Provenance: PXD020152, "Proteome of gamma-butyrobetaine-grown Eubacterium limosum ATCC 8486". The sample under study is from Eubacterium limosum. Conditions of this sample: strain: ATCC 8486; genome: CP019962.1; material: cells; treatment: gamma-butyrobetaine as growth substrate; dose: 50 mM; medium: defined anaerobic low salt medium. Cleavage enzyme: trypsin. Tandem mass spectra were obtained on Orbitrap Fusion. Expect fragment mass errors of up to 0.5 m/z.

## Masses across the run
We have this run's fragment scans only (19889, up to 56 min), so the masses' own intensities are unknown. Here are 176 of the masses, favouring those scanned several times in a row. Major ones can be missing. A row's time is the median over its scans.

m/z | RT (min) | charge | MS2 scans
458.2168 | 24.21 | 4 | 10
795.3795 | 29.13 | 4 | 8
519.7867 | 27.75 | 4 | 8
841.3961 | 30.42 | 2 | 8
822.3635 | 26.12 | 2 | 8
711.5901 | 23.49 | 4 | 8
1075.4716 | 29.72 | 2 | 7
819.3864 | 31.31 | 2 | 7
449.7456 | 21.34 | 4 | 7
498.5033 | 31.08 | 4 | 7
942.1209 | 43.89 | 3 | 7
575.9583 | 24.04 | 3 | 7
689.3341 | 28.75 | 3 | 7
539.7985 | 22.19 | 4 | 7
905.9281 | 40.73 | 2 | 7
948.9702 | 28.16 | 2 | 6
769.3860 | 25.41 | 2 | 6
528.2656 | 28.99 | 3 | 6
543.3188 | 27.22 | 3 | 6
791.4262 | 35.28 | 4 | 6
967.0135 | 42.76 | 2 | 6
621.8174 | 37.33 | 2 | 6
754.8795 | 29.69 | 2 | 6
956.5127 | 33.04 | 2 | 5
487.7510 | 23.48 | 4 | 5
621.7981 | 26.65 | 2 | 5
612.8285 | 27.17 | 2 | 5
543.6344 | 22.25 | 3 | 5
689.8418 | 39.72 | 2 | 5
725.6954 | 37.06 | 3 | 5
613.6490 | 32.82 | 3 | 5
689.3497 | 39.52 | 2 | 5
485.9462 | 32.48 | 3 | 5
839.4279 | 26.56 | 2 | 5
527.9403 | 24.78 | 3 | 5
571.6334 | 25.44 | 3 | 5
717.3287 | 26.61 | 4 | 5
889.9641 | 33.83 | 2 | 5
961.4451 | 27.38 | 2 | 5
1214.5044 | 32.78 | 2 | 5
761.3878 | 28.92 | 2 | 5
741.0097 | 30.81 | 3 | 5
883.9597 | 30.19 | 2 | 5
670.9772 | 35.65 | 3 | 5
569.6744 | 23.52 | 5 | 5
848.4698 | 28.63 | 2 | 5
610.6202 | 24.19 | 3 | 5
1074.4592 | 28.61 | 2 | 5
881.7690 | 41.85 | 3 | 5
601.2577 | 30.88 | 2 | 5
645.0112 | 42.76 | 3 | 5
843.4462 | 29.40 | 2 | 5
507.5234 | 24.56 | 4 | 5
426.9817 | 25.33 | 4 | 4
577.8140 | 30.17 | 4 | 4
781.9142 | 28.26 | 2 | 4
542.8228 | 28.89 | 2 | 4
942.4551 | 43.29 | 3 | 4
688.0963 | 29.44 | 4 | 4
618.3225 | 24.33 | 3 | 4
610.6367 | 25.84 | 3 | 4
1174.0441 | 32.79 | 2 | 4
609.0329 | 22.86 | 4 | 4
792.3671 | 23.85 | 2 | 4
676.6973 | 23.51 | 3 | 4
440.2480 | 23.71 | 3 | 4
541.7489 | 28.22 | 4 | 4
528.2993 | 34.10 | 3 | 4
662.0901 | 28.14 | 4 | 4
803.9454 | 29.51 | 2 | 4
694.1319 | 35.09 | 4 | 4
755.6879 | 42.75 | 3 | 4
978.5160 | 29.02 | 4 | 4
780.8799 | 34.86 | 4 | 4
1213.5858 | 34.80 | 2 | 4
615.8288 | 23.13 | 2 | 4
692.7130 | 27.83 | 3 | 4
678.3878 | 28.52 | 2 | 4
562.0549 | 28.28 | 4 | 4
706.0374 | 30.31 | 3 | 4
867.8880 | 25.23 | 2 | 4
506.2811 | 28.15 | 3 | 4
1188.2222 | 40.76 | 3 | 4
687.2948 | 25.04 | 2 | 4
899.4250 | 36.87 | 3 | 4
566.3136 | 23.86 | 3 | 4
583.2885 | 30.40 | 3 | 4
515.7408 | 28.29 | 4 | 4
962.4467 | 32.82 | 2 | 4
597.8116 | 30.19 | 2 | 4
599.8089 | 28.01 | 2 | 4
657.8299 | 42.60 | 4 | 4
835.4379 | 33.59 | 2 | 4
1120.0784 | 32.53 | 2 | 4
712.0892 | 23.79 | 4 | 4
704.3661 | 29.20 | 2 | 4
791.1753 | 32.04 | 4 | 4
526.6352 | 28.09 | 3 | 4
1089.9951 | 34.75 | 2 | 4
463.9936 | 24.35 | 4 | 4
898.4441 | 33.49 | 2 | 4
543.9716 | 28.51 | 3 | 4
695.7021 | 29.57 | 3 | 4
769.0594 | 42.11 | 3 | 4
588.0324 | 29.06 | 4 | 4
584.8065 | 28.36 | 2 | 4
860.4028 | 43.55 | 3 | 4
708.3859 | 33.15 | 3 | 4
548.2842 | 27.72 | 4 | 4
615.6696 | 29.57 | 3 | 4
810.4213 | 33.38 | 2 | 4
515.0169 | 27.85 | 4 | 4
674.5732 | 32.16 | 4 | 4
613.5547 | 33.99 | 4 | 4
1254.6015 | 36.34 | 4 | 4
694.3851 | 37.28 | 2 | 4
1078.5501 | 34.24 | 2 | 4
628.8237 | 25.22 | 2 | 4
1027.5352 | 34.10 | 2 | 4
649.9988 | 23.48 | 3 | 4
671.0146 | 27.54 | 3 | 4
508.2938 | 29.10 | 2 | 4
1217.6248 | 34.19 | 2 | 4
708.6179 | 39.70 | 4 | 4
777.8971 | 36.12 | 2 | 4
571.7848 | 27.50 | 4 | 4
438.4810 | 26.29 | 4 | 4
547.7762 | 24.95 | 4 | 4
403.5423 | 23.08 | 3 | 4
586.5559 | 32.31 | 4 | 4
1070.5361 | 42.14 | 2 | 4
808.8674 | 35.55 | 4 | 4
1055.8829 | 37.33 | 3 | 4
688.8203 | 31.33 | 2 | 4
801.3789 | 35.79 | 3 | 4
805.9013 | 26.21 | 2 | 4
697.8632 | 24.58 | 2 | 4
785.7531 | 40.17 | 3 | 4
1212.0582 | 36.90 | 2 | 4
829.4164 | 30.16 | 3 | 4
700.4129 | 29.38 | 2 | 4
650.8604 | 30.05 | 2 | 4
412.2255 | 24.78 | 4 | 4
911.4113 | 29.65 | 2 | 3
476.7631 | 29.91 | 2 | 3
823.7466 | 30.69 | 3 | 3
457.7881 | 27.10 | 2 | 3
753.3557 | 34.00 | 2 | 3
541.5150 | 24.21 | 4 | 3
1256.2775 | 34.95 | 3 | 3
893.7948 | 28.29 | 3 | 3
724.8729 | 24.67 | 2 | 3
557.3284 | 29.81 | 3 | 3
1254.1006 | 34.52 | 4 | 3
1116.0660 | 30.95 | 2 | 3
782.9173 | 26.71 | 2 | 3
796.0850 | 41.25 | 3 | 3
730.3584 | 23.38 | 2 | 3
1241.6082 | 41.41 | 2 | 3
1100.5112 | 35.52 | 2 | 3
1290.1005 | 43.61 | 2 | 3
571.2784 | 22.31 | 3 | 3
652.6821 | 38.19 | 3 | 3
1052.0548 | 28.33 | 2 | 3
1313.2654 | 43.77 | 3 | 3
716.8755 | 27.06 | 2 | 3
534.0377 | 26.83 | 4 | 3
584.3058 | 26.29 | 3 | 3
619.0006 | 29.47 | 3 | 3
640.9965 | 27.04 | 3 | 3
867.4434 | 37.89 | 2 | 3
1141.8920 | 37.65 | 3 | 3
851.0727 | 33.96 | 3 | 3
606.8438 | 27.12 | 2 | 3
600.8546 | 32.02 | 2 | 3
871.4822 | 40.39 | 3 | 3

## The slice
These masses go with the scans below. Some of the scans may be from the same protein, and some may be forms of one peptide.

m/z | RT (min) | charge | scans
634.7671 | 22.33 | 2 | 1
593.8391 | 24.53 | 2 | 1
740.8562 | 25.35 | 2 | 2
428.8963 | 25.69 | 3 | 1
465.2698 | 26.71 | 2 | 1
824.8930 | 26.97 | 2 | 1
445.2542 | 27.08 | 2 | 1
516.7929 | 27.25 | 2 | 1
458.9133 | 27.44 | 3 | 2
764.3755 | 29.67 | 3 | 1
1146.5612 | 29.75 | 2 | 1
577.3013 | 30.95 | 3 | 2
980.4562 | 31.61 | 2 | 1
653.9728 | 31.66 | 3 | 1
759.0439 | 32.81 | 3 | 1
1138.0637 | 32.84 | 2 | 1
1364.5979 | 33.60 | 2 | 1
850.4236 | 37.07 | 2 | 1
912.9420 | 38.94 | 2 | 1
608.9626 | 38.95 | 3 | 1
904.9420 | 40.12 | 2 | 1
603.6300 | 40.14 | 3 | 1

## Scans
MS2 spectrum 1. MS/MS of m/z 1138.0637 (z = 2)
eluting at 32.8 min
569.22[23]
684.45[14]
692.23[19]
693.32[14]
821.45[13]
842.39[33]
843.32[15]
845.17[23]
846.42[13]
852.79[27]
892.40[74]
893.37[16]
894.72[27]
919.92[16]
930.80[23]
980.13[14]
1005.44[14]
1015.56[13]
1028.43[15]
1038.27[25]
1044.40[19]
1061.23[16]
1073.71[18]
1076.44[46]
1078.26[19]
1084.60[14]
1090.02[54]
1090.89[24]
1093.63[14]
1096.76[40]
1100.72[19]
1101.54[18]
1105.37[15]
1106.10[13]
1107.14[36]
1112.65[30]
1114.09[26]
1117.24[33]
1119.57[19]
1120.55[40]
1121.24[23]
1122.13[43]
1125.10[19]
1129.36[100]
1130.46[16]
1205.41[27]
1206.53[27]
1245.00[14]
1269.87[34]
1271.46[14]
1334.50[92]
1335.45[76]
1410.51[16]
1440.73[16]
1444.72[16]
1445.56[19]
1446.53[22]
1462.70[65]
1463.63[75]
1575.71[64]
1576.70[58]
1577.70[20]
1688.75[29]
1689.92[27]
Likeliest peptide: EASEAVLLQEEALAEKEMER 0.99
Ion assignments: {"569.22": "b6-H2O", "692.23": "y5", "892.40": "y7", "893.37": "y7 iso1", "1005.44": "y8", "1073.71": "y19 2+", "1076.44": "y9", "1129.36": "prec-H2O 2+", "1205.41": "y10", "1334.50": "y11", "1335.45": "y11 iso1", "1445.56": "y12-NH3", "1462.70": "y12", "1575.71": "y13", "1576.70": "y13 iso1", "1688.75": "y14", "1689.92": "y14 iso1"}

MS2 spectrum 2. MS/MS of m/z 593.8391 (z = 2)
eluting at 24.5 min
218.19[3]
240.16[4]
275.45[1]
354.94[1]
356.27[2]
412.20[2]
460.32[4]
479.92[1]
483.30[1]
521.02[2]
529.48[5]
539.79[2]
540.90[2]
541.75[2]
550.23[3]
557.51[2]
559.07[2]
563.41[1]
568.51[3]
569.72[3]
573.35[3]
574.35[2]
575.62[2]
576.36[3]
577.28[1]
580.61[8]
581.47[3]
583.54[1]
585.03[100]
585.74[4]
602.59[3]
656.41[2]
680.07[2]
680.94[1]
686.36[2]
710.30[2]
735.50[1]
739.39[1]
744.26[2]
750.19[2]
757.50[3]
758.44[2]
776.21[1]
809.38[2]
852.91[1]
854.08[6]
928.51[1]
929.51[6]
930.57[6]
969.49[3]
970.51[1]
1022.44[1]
Likeliest peptide: EKGDALILEAK 0.99
Ion assignments: {"218.19": "y2", "240.16": "b2-H2O", "412.20": "b4-H2O", "460.32": "y4", "529.48": "y10 2+", "573.35": "y5", "574.35": "y5 iso1", "585.03": "prec-H2O 2+", "757.50": "y7", "758.44": "y7 iso1", "929.51": "y9", "969.49": "b9", "970.51": "b9 iso1"}

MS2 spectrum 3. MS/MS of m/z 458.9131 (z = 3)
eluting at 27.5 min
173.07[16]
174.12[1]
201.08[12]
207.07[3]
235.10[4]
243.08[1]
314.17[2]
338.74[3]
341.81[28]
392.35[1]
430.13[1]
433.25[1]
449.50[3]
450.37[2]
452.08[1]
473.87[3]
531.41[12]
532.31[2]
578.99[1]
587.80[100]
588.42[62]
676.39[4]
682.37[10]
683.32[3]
Likeliest peptide: SILDSINKAEER 0.90
Ion assignments: {"173.07": "a2", "201.08": "b2", "473.87": "y8 2+", "531.41": "y9 2+", "587.80": "y10 2+"}

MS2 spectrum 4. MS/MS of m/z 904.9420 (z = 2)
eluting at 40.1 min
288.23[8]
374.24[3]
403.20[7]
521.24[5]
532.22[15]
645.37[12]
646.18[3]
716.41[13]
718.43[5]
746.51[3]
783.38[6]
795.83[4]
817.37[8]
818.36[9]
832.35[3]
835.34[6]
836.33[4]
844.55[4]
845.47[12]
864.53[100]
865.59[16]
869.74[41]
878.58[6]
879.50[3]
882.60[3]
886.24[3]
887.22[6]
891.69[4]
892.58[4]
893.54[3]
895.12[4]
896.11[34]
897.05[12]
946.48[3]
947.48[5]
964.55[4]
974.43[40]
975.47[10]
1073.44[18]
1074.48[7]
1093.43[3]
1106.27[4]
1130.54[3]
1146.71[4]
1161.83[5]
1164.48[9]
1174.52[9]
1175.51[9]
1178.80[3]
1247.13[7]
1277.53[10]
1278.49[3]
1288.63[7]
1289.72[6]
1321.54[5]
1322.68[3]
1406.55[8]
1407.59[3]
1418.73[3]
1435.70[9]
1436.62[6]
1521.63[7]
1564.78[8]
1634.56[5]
Likeliest peptide: MIEFNTVEEALEDLR 0.99
Ion assignments: {"288.23": "y2", "374.24": "b3", "403.20": "y3", "521.24": "b4", "532.22": "y4", "645.37": "y5", "646.18": "y5 iso1", "716.41": "y6", "817.37": "b7-H2O", "818.36": "b7-NH3", "835.34": "b7", "845.47": "y7", "896.11": "prec-H2O 2+", "946.48": "b8-H2O", "947.48": "b8-NH3", "964.55": "b8", "974.43": "y8", "975.47": "y8 iso1", "1073.44": "y9", "1074.48": "y9 iso1", "1093.43": "b9", "1164.48": "b10", "1174.52": "y10", "1277.53": "b11", "1278.49": "b11 iso1", "1288.63": "y11", "1289.72": "y11 iso1", "1406.55": "b12", "1407.59": "b12 iso1", "1418.73": "y12-NH3", "1435.70": "y12", "1436.62": "y12 iso1", "1521.63": "b13", "1564.78": "y13"}

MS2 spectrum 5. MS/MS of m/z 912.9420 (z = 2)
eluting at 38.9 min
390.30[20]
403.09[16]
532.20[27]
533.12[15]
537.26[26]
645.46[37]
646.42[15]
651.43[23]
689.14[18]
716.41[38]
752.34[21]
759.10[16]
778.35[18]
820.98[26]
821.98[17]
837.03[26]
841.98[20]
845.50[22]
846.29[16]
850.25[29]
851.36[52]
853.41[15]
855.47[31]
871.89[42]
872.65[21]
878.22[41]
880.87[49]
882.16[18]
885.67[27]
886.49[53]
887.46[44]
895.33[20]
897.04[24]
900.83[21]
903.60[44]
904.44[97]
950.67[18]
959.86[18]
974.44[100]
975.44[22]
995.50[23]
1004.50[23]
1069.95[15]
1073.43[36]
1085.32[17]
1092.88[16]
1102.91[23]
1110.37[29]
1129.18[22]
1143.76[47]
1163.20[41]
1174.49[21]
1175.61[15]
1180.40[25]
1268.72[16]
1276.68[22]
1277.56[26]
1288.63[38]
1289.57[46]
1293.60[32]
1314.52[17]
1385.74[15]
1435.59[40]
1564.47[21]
Against scan 4, this peptide measures about 16.00 Da heavier. Recurring here: that scan's y5, y6, y7, y8, y9, y10, y11 and y12. Shifted by that mass: that scan's b7 to 851.36, b10 to 1180.40, b11 to 1293.60.
Likeliest peptide: M[Oxidation]IEFNTVEEALEDLR 0.99
Ion assignments: {"403.09": "y3", "532.20": "y4", "537.26": "b4 or y9 2+", "645.46": "y5", "646.42": "y5 iso1", "716.41": "y6", "752.34": "b6", "845.50": "y7", "851.36": "b7", "903.60": "prec-H2O 2+", "974.44": "y8", "975.44": "y8 iso1", "1073.43": "y9", "1174.49": "y10", "1175.61": "y10 iso1", "1180.40": "b10", "1288.63": "y11", "1293.60": "b11", "1435.59": "y12"}

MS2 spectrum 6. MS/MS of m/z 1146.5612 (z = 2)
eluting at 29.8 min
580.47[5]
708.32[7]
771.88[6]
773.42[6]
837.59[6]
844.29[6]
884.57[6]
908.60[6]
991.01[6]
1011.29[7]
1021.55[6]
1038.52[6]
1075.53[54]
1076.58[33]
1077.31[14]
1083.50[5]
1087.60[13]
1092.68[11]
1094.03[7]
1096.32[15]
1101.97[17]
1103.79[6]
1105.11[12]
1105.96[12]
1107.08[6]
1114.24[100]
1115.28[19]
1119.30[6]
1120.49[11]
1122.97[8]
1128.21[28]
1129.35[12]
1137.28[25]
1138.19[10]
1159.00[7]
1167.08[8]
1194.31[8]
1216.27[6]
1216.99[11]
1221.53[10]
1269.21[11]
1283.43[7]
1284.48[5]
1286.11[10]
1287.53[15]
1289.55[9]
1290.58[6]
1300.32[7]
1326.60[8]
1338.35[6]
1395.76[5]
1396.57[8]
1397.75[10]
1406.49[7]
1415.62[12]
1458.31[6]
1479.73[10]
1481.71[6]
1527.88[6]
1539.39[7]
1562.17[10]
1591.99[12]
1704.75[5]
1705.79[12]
Likeliest peptide: EASEAVLLQEEALAEKEM[Oxidation]ER isolated at M+1 0.90
Ion assignments: {"580.47": "y4", "708.32": "y5", "837.59": "y6", "908.60": "y7", "1021.55": "y8", "1075.53": "y9-NH3", "1076.58": "y9-NH3 iso1", "1092.68": "y9", "1137.28": "prec-H2O 2+", "1221.53": "y10", "1591.99": "y13", "1704.75": "y14"}

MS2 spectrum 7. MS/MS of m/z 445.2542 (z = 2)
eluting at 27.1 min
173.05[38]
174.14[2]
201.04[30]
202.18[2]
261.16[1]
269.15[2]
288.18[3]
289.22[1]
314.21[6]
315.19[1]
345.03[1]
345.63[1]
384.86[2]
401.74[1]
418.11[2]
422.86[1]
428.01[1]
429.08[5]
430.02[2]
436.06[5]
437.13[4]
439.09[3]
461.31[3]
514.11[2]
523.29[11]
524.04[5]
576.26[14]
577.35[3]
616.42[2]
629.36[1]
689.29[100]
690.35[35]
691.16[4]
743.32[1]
Likeliest peptide: SILDSINK 0.99
Ion assignments: {"173.05": "a2", "201.04": "b2", "314.21": "b3", "429.08": "b4", "430.02": "b4 iso1", "461.31": "y4", "576.26": "y5", "577.35": "y5 iso1", "689.29": "y6", "690.35": "y6 iso1", "743.32": "b7"}

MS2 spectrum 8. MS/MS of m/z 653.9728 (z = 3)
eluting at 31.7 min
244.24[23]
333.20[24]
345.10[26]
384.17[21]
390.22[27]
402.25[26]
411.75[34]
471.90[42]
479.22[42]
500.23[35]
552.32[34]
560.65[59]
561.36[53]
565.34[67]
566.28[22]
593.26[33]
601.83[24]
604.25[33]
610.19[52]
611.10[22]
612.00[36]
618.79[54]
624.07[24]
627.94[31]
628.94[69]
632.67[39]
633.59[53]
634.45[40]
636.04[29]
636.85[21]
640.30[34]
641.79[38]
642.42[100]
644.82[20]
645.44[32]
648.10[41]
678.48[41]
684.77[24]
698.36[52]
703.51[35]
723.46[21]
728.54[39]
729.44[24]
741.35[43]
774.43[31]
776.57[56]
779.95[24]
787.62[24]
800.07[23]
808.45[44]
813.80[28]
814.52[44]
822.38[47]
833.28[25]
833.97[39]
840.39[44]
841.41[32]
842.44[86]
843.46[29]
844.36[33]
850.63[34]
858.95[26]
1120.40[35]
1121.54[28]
Likeliest peptide: YLEYATVYDNYYGTPK 0.99
Ion assignments: {"244.24": "y2", "345.10": "y3", "384.17": "y4-H2O", "402.25": "y4", "479.22": "y8 2+", "560.65": "y9 2+", "565.34": "y5", "566.28": "y5 iso1", "610.19": "y10 2+", "640.30": "b5", "648.10": "prec-H2O 3+", "698.36": "b11 2+", "723.46": "b6-H2O", "728.54": "y6", "729.44": "y6 iso1", "741.35": "b6", "779.95": "b12 2+", "808.45": "b13 2+", "840.39": "b7", "842.44": "y7", "843.46": "y7 iso1", "858.95": "b14 2+", "1120.40": "y9", "1121.54": "y9 iso1"}

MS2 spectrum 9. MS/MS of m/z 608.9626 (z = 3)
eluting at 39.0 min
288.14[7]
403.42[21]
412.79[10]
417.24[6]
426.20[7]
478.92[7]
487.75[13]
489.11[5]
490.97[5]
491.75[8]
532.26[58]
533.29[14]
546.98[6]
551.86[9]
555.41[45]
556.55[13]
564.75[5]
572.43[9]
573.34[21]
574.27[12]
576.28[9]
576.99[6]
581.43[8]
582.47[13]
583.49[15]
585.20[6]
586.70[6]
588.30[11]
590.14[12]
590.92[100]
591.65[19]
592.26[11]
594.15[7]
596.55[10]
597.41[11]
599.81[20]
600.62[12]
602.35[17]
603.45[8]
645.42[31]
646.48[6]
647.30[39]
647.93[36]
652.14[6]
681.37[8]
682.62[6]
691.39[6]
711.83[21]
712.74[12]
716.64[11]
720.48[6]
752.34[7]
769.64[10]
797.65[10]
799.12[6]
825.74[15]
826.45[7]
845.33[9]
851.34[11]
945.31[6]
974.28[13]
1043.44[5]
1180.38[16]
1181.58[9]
The same neutral mass as scan 5, at another charge and at about the same time. Recurring here: scan 5's b6, b7, b10, y3, y4, y5, y7 and y8.
Likeliest peptide: M[Oxidation]IEFNTVEEALEDLR 0.99
Ion assignments: {"288.14": "y2", "403.42": "y3", "417.24": "b7-H2O 2+", "426.20": "b7 2+", "478.92": "y8-H2O 2+", "487.75": "y8 2+", "490.97": "b8 2+", "532.26": "y4", "533.29": "y4 iso1", "555.41": "b9 2+", "590.92": "b10 2+", "645.42": "y5", "646.48": "y5 iso1", "647.30": "b11 2+", "711.83": "b12 2+", "752.34": "b6", "769.64": "b13 2+", "825.74": "b14 2+", "845.33": "y7", "851.34": "b7", "974.28": "y8", "1180.38": "b10"}

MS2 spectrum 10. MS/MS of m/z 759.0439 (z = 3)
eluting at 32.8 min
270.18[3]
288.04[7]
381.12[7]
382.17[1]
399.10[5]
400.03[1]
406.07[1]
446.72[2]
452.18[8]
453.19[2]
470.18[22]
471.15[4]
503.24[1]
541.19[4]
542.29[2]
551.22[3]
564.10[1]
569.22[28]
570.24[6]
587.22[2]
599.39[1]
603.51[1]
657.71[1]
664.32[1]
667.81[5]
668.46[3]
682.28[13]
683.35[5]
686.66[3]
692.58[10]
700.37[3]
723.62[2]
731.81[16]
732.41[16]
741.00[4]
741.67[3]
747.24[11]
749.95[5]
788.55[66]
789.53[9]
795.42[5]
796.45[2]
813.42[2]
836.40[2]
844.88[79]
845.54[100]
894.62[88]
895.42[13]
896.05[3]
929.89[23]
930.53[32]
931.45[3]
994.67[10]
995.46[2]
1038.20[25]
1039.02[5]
Likeliest peptide: EASEAVLLQEEALAEKEMER 0.99
Ion assignments: {"270.18": "b3-H2O", "288.04": "b3", "399.10": "b4-H2O", "400.03": "b4-H2O iso1", "446.72": "y7 2+", "470.18": "b5-H2O", "471.15": "b5-H2O iso1", "569.22": "b6-H2O", "570.24": "b6-H2O iso1", "587.22": "b6", "667.81": "y11 2+", "682.28": "b7-H2O", "683.35": "b7-H2O iso1", "700.37": "b7", "731.81": "y12 2+", "788.55": "y13 2+", "795.42": "b8-H2O", "796.45": "b8-H2O iso1", "844.88": "y14 2+", "894.62": "y15 2+", "929.89": "y16 2+", "994.67": "y17 2+", "1038.20": "y18 2+"}

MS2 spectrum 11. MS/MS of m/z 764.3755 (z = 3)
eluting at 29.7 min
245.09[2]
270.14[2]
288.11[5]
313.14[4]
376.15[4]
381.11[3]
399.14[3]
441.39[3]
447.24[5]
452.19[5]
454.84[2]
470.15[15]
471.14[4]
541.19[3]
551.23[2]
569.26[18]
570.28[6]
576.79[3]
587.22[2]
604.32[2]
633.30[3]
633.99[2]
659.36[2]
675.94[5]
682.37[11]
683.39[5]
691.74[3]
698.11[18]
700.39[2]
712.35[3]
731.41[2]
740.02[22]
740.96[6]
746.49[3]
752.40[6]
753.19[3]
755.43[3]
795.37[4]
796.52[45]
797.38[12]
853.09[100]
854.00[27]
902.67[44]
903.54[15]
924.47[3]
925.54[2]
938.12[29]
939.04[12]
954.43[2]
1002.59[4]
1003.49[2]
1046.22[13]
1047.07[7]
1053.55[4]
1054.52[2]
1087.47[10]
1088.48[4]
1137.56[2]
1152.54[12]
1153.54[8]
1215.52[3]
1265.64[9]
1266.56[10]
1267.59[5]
Against scan 10, this peptide measures about 15.99 Da heavier. The peaks in common include that scan's b3, b6 and b7. Shifted by that mass, divided by the ion's charge: that scan's y11 2+ to 675.94, y12 2+ to 740.02, y13 2+ to 796.52, y14 2+ to 853.09, y15 2+ to 902.67.
Likeliest peptide: EASEAVLLQEEALAEKEM[Oxidation]ER 0.90
Ion assignments: {"270.14": "b3-H2O", "288.11": "b3", "399.14": "b4-H2O", "470.15": "b5-H2O", "471.14": "b5-H2O iso1", "569.26": "b6-H2O or y14 3+", "587.22": "b6", "675.94": "y11 2+", "682.37": "b7-H2O", "683.39": "b7-H2O iso1", "698.11": "y18 3+", "700.39": "b7", "740.02": "y12 2+", "795.37": "b8-H2O", "796.52": "y13 2+", "853.09": "y14 2+", "902.67": "y15 2+", "924.47": "b9-NH3", "925.54": "b9-NH3 iso1", "938.12": "y16 2+", "1002.59": "y17 2+", "1046.22": "y18 2+", "1053.55": "b10-NH3", "1054.52": "b10-NH3 iso1"}

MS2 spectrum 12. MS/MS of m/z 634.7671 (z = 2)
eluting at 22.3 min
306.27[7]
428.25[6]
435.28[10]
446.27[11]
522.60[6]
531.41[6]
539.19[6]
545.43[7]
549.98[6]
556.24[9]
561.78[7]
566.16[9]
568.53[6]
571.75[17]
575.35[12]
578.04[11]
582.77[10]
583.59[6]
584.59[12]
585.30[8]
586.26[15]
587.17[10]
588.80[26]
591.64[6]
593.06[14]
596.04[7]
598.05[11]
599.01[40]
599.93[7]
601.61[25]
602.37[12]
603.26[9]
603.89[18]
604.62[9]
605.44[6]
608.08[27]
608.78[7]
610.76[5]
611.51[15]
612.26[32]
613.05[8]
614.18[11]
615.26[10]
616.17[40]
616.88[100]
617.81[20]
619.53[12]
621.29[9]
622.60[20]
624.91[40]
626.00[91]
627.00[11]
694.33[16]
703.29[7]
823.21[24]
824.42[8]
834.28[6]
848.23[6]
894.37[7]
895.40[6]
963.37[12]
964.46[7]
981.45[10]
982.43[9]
Likeliest peptide: GTESAEQMEMR 0.99
Ion assignments: {"306.27": "y2", "428.25": "b5-H2O", "435.28": "y3", "446.27": "b5", "566.16": "y4", "575.35": "b6", "626.00": "prec-H2O 2+", "694.33": "y5", "703.29": "b7", "823.21": "y6", "834.28": "b8", "894.37": "y7", "963.37": "b9", "981.45": "y8"}

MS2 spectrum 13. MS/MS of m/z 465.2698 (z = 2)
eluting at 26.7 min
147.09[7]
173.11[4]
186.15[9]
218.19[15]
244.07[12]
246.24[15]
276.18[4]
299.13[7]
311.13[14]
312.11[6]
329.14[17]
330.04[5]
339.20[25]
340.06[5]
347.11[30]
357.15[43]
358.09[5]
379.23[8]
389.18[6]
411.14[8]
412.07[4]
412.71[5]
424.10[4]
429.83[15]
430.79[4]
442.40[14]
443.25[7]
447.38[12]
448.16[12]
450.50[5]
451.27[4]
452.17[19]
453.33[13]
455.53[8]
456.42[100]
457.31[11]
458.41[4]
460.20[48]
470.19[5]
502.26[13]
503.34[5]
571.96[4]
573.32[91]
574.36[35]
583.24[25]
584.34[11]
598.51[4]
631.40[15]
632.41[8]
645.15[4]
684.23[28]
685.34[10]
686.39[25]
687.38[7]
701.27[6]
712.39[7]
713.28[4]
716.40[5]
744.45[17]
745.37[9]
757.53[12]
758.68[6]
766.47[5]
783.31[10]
Against scan 2, the neutral mass is about 257.14 Da lighter. The peaks in common include that scan's y2, y4, y5 and y7. Shifted by that mass: scan 2's b9 to 712.39 (b7 here).
Likeliest peptide: GDALILEAK 0.99
Ion assignments: {"147.09": "y1", "173.11": "b2", "218.19": "y2", "244.07": "b3", "329.14": "y3-H2O or a4", "339.20": "b4-H2O", "347.11": "y3", "357.15": "b4", "358.09": "b4 iso1", "379.23": "y7 2+", "452.17": "b5-H2O", "456.42": "prec-H2O 2+", "460.20": "y4", "470.19": "b5", "573.32": "y5", "574.36": "y5 iso1", "583.24": "b6", "584.34": "b6 iso1", "686.39": "y6", "687.38": "y6 iso1", "712.39": "b7", "713.28": "b7 iso1", "757.53": "y7", "758.68": "y7 iso1", "783.31": "b8"}

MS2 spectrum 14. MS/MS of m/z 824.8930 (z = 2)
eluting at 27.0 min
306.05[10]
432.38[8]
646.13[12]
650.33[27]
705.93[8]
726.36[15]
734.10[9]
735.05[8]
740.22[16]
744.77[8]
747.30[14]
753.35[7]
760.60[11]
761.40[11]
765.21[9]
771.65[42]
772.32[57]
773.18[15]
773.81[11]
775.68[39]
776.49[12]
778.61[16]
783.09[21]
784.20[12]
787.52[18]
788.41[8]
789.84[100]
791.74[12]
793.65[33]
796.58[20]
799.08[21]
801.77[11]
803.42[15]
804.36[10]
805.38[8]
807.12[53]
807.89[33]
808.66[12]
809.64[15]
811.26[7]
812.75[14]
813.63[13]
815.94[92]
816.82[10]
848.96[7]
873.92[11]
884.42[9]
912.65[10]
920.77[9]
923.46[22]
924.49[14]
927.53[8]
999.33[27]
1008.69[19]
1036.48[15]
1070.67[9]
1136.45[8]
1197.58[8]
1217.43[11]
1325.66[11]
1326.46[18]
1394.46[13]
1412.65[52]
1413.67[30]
Likeliest peptide: VHSEC[Carbamidomethyl]LTGDAFGSIR 0.99
Ion assignments: {"306.05": "b3-H2O", "432.38": "y4", "650.33": "y6", "726.36": "b6", "775.68": "y14 2+", "815.94": "prec-H2O 2+", "884.42": "b8", "923.46": "y9", "924.49": "y9 iso1", "999.33": "b9", "1036.48": "y10", "1217.43": "b11", "1325.66": "y12", "1412.65": "y13", "1413.67": "y13 iso1"}

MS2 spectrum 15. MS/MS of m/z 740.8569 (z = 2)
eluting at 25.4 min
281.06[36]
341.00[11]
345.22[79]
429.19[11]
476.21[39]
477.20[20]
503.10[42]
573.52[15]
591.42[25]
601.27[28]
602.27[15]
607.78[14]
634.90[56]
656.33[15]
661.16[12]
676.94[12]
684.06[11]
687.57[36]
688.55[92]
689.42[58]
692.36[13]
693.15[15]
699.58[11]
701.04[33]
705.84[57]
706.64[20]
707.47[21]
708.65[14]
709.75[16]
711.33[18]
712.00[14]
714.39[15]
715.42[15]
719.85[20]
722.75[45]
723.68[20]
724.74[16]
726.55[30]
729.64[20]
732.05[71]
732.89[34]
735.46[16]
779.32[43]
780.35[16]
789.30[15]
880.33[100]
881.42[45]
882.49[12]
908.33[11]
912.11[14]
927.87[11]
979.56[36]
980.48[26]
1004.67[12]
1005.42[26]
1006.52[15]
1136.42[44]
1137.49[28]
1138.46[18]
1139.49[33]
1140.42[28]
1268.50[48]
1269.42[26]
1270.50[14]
Likeliest peptide: LVEC[Carbamidomethyl]VTSTDMPTK 0.99
Ion assignments: {"345.22": "y3", "476.21": "y4", "601.27": "b5", "634.90": "y11 2+", "692.36": "y6", "732.05": "prec-H2O 2+", "779.32": "y7", "780.35": "y7 iso1", "789.30": "b7", "880.33": "y8", "881.42": "y8 iso1", "979.56": "y9", "980.48": "y9 iso1", "1005.42": "b9", "1006.52": "b9 iso1", "1136.42": "b10", "1137.49": "b10 iso1", "1139.49": "y10", "1140.42": "y10 iso1", "1268.50": "y11", "1269.42": "y11 iso1"}

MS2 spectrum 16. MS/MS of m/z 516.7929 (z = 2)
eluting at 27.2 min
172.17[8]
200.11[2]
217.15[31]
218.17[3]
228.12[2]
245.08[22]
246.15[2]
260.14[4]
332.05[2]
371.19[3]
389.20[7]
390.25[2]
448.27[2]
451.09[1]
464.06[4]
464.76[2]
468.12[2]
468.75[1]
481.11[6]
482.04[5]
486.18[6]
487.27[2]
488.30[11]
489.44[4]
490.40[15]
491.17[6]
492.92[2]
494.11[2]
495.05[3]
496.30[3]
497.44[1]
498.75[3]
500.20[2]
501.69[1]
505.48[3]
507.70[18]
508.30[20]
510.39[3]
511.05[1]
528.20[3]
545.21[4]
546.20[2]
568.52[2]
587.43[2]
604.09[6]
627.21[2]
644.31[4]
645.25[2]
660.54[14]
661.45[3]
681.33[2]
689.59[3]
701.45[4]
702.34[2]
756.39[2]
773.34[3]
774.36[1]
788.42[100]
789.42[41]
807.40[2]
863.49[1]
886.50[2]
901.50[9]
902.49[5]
Likeliest peptide: SGMVIGVEIK 0.60
Ion assignments: {"260.14": "y2", "371.19": "y3-H2O", "389.20": "y3", "390.25": "y3 iso1", "488.30": "y4", "489.44": "y4 iso1", "507.70": "prec-H2O 2+", "644.31": "b7", "645.25": "b7 iso1", "773.34": "b8", "774.36": "b8 iso1"}

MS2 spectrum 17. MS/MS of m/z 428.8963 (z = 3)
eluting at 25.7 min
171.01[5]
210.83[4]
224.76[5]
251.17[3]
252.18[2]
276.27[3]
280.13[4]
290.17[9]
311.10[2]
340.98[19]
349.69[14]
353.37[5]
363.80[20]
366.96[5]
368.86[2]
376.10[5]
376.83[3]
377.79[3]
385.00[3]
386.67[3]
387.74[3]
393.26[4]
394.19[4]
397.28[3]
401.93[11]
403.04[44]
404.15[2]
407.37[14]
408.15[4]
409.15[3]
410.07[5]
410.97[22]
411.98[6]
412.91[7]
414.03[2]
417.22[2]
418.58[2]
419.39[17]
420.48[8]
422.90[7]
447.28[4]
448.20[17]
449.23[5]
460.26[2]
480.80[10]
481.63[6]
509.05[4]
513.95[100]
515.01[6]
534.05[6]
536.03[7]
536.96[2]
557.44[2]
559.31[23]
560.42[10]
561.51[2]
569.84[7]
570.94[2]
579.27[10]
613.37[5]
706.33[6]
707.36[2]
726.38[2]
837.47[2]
Likeliest peptide: RPGHMFPLMAK 0.99
Ion assignments: {"290.17": "b5 2+", "311.10": "b3", "363.80": "b6 2+", "403.04": "b7-H2O 2+", "419.39": "y7 2+", "448.20": "b4", "449.23": "b4 iso1", "559.31": "y5", "560.42": "y5 iso1", "579.27": "b5", "706.33": "y6", "707.36": "y6 iso1", "726.38": "b6", "837.47": "y7"}

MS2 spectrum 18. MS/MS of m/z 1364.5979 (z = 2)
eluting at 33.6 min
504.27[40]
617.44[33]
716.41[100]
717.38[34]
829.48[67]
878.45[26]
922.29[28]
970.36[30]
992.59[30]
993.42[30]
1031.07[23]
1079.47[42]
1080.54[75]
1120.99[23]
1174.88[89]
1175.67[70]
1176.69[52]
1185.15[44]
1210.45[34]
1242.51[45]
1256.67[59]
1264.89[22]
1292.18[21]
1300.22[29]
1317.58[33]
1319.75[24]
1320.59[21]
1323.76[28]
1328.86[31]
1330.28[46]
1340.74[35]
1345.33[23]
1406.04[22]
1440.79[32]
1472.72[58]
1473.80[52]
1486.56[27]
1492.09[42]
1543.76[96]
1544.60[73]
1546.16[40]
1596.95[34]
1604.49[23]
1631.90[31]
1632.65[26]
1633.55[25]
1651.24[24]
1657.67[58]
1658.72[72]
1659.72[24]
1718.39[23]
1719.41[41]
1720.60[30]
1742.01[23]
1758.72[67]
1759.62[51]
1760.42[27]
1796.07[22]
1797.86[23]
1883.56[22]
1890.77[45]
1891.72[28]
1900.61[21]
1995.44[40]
Likeliest peptide: LSC[Carbamidomethyl]AYDEMTNADDYSYIVINQDK 0.99
Ion assignments: {"504.27": "y4", "617.44": "y5", "716.41": "y6", "717.38": "y6 iso1", "829.48": "y7", "970.36": "b8", "992.59": "y8", "1079.47": "y9", "1242.51": "y10", "1256.67": "b11", "1264.89": "y21 2+", "1472.72": "y12", "1473.80": "y12 iso1", "1486.56": "b13", "1543.76": "y13", "1544.60": "y13 iso1", "1632.65": "b14-NH3", "1633.55": "b14-NH3 iso1", "1657.67": "y14", "1658.72": "y14 iso1", "1758.72": "y15", "1759.62": "y15 iso1"}

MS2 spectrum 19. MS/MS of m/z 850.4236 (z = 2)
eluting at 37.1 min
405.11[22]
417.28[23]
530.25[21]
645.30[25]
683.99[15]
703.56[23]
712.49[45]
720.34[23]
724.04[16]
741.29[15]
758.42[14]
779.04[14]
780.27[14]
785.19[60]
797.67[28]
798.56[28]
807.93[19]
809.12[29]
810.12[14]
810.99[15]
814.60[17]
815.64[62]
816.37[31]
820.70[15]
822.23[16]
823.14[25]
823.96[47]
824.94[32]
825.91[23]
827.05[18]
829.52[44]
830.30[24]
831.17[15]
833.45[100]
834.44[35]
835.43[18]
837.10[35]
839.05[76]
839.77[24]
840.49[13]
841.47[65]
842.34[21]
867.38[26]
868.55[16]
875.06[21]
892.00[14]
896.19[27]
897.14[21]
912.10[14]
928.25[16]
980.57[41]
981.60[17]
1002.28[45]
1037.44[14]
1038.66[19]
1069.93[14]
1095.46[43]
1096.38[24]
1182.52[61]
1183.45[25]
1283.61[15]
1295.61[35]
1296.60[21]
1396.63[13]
Likeliest peptide: IYQLSDFGMDIIER 0.99
Ion assignments: {"405.11": "b3", "417.28": "y3", "530.25": "y4", "645.30": "y5", "712.49": "y12 2+", "720.34": "b6", "816.37": "y7-NH3", "833.45": "y7", "834.44": "y7 iso1", "841.47": "prec-H2O 2+", "867.38": "b7", "868.55": "b7 iso1", "980.57": "y8", "981.60": "y8 iso1", "1037.44": "b9-H2O", "1095.46": "y9", "1096.38": "y9 iso1", "1182.52": "y10", "1183.45": "y10 iso1", "1283.61": "b11", "1295.61": "y11", "1296.60": "y11 iso1", "1396.63": "b12"}

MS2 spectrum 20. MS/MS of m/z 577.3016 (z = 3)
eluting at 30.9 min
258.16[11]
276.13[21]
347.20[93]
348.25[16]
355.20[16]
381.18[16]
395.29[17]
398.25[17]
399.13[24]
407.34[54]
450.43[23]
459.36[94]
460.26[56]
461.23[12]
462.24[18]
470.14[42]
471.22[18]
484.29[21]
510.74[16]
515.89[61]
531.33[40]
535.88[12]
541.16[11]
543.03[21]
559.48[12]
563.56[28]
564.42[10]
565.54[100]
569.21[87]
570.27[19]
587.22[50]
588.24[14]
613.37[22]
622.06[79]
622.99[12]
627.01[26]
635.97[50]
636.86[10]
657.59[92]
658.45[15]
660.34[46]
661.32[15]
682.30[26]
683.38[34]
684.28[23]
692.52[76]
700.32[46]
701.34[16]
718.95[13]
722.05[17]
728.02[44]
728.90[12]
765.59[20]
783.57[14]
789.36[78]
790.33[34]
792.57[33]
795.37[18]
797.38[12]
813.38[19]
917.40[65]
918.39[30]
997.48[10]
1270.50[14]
Relative to scan 10, the neutral mass is about 545.23 Da lighter. Recurring here: that scan's b6 and b7. Shifted by that mass, divided by the ion's charge: scan 10's y11 2+ to 395.29 (y7 2+ here), y12 2+ to 459.36 (y8 2+ here), y13 2+ to 515.89 (y9 2+ here), y15 2+ to 622.06 (y11 2+ here), y16 2+ to 657.59 (y12 2+ here).
Likeliest peptide: EASEAVLLQEEALAEK 0.99
Ion assignments: {"258.16": "y2-H2O", "276.13": "y2", "347.20": "y3", "395.29": "y7 2+", "398.25": "b8-H2O 2+", "399.13": "b4-H2O", "407.34": "b8 2+", "459.36": "y8 2+", "460.26": "y4", "461.23": "y4 iso1", "462.24": "b9-H2O 2+", "470.14": "b5-H2O", "515.89": "y9 2+", "531.33": "y5", "535.88": "b10 2+", "569.21": "b6-H2O", "570.27": "b6-H2O iso1", "587.22": "b6", "588.24": "b6 iso1", "622.06": "y11 2+", "627.01": "b12-H2O 2+", "635.97": "b12 2+", "657.59": "y12 2+", "660.34": "y6", "661.32": "y6 iso1", "682.30": "b7-H2O", "683.38": "b13-H2O 2+", "692.52": "b13 2+", "700.32": "b7", "701.34": "b7 iso1", "718.95": "b14-H2O 2+", "722.05": "y13 2+", "728.02": "b14 2+", "765.59": "y14 2+", "783.57": "b15-H2O 2+", "789.36": "y7", "790.33": "y7 iso1", "792.57": "b15 2+", "795.37": "b8-H2O", "813.38": "b8", "917.40": "y8", "918.39": "y8 iso1", "1270.50": "b12"}

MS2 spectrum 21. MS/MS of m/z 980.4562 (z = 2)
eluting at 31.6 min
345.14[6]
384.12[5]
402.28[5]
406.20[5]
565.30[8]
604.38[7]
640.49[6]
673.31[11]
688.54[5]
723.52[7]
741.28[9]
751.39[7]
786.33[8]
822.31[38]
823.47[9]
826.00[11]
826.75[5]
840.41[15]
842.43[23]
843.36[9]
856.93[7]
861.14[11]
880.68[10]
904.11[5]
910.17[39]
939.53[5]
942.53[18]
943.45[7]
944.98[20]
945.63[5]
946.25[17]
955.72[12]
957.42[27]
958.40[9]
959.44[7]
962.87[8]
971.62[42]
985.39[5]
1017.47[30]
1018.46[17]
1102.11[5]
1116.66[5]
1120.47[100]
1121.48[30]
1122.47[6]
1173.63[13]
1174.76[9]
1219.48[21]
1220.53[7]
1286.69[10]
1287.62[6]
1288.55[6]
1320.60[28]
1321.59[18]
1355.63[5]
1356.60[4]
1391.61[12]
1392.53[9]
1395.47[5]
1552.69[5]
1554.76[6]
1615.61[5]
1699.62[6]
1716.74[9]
Same neutral mass as scan 8, at another charge and at about the same time. The peaks in common include that scan's b6, b7, y3, y4, y5, y7 and y9.
Likeliest peptide: YLEYATVYDNYYGTPK 0.99
Ion assignments: {"345.14": "y3", "384.12": "y4-H2O", "402.28": "y4", "406.20": "b3", "565.30": "y5", "741.28": "b6", "822.31": "b7-H2O", "823.47": "b7-H2O iso1", "840.41": "b7", "842.43": "y7", "843.36": "y7 iso1", "939.53": "y8-H2O", "957.42": "y8", "958.40": "y8 iso1", "971.62": "prec-H2O 2+", "985.39": "b8-H2O", "1120.47": "y9", "1121.48": "y9 iso1", "1219.48": "y10", "1220.53": "y10 iso1", "1320.60": "y11", "1321.59": "y11 iso1", "1391.61": "y12", "1392.53": "y12 iso1", "1395.47": "b11", "1554.76": "y13", "1615.61": "b13", "1699.62": "b14-NH3", "1716.74": "b14"}

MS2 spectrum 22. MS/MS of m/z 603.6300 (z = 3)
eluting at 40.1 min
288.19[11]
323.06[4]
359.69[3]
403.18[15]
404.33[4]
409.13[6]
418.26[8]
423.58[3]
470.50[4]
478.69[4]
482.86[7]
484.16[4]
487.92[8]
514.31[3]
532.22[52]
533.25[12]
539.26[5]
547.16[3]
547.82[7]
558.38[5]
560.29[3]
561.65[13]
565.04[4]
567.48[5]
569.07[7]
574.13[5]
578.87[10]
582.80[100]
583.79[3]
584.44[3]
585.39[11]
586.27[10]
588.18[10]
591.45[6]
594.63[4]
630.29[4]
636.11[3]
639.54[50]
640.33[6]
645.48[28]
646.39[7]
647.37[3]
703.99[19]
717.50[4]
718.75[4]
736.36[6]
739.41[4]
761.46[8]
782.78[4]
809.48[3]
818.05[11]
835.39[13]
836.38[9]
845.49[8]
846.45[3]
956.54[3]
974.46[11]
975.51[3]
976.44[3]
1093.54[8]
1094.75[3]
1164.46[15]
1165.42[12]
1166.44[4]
The same neutral mass as scan 4, at another charge and at about the same time. The peaks in common include that scan's b7, b9, b10, y2, y3, y4, y7 and y8.
Likeliest peptide: MIEFNTVEEALEDLR 0.99
Ion assignments: {"288.19": "y2", "403.18": "y3", "404.33": "y3 iso1", "418.26": "b7 2+", "482.86": "b8 2+", "487.92": "y8 2+", "514.31": "y4-H2O", "532.22": "y4", "533.25": "y4 iso1", "578.87": "y10-H2O 2+", "582.80": "b10 2+", "588.18": "y10 2+", "639.54": "b11 2+", "703.99": "b12 2+", "736.36": "b6", "761.46": "b13 2+", "782.78": "y13 2+", "818.05": "b14 2+", "835.39": "b7", "836.38": "b7 iso1", "845.49": "y7", "846.45": "y7 iso1", "974.46": "y8", "975.51": "y8 iso1", "1093.54": "b9", "1164.46": "b10", "1165.42": "b10 iso1"}

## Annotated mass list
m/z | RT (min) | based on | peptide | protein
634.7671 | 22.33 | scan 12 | GTESAEQMEMR | gmk
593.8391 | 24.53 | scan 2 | EKGDALILEAK | V/A-type H+-transporting ATPase subunit G/H (A0AAC9QX55)
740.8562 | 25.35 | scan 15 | LVEC[Carbamidomethyl]VTSTDMPTK | ribBA
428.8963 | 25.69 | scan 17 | RPGHMFPLMAK | ribBA
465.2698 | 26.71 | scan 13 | GDALILEAK | V/A-type H+-transporting ATPase subunit G/H (A0AAC9QX55)
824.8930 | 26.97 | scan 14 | VHSEC[Carbamidomethyl]LTGDAFGSIR | ribBA
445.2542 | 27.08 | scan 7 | SILDSINK | V/A-type H+-transporting ATPase subunit G/H (A0AAC9QX55)
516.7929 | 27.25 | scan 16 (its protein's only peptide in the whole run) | SGMVIGVEIK (uncertain) | Type IV secretory system Conjugative DNA transfer (A0A6N3HEH6), if the peptide is right (rests on one peptide)
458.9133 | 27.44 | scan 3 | SILDSINKAEER | V/A-type H+-transporting ATPase subunit G/H (A0AAC9QX55)
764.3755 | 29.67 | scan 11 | EASEAVLLQEEALAEKEM[Oxidation]ER | V/A-type H+-transporting ATPase subunit G/H (A0AAC9QX55)
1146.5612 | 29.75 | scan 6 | EASEAVLLQEEALAEKEM[Oxidation]ER isolated at M+1 | V/A-type H+-transporting ATPase subunit G/H (A0AAC9QX55)
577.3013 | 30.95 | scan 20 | EASEAVLLQEEALAEK | V/A-type H+-transporting ATPase subunit G/H (A0AAC9QX55)
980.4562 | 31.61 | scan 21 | YLEYATVYDNYYGTPK | gmk
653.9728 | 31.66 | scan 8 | YLEYATVYDNYYGTPK | gmk
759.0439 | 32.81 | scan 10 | EASEAVLLQEEALAEKEMER | V/A-type H+-transporting ATPase subunit G/H (A0AAC9QX55)
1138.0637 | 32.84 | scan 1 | EASEAVLLQEEALAEKEMER | V/A-type H+-transporting ATPase subunit G/H (A0AAC9QX55)
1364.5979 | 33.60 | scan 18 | LSC[Carbamidomethyl]AYDEMTNADDYSYIVINQDK | gmk
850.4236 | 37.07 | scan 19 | IYQLSDFGMDIIER | ribBA
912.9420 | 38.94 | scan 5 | M[Oxidation]IEFNTVEEALEDLR | ribBA
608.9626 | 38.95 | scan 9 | M[Oxidation]IEFNTVEEALEDLR | ribBA
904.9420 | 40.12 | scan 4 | MIEFNTVEEALEDLR | ribBA
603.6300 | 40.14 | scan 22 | MIEFNTVEEALEDLR | ribBA

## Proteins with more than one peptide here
- Scans 1, 2, 3, 6, 7, 10, 11, 13 and 20: 6 peptides of V/A-type H+-transporting ATPase subunit G/H (B2M23_17640, A0AAC9QX55). These scans cover residues 2-13 and 38-68 of its 102 residues.
- Scans 4, 5, 9, 14, 15, 17, 19 and 22: 5 peptides of Riboflavin biosynthesis protein RibBA (ribBA, A0ABT5UN70). These scans cover residues 1-15, 123-133, 205-217, 253-267 and 358-371 of its 399 residues.
- Scans 8, 12, 18 and 21: 3 peptides of Guanylate kinase (gmk, A0AAC9QUD7). These scans cover residues 78-93 and 146-179 of its 210 residues.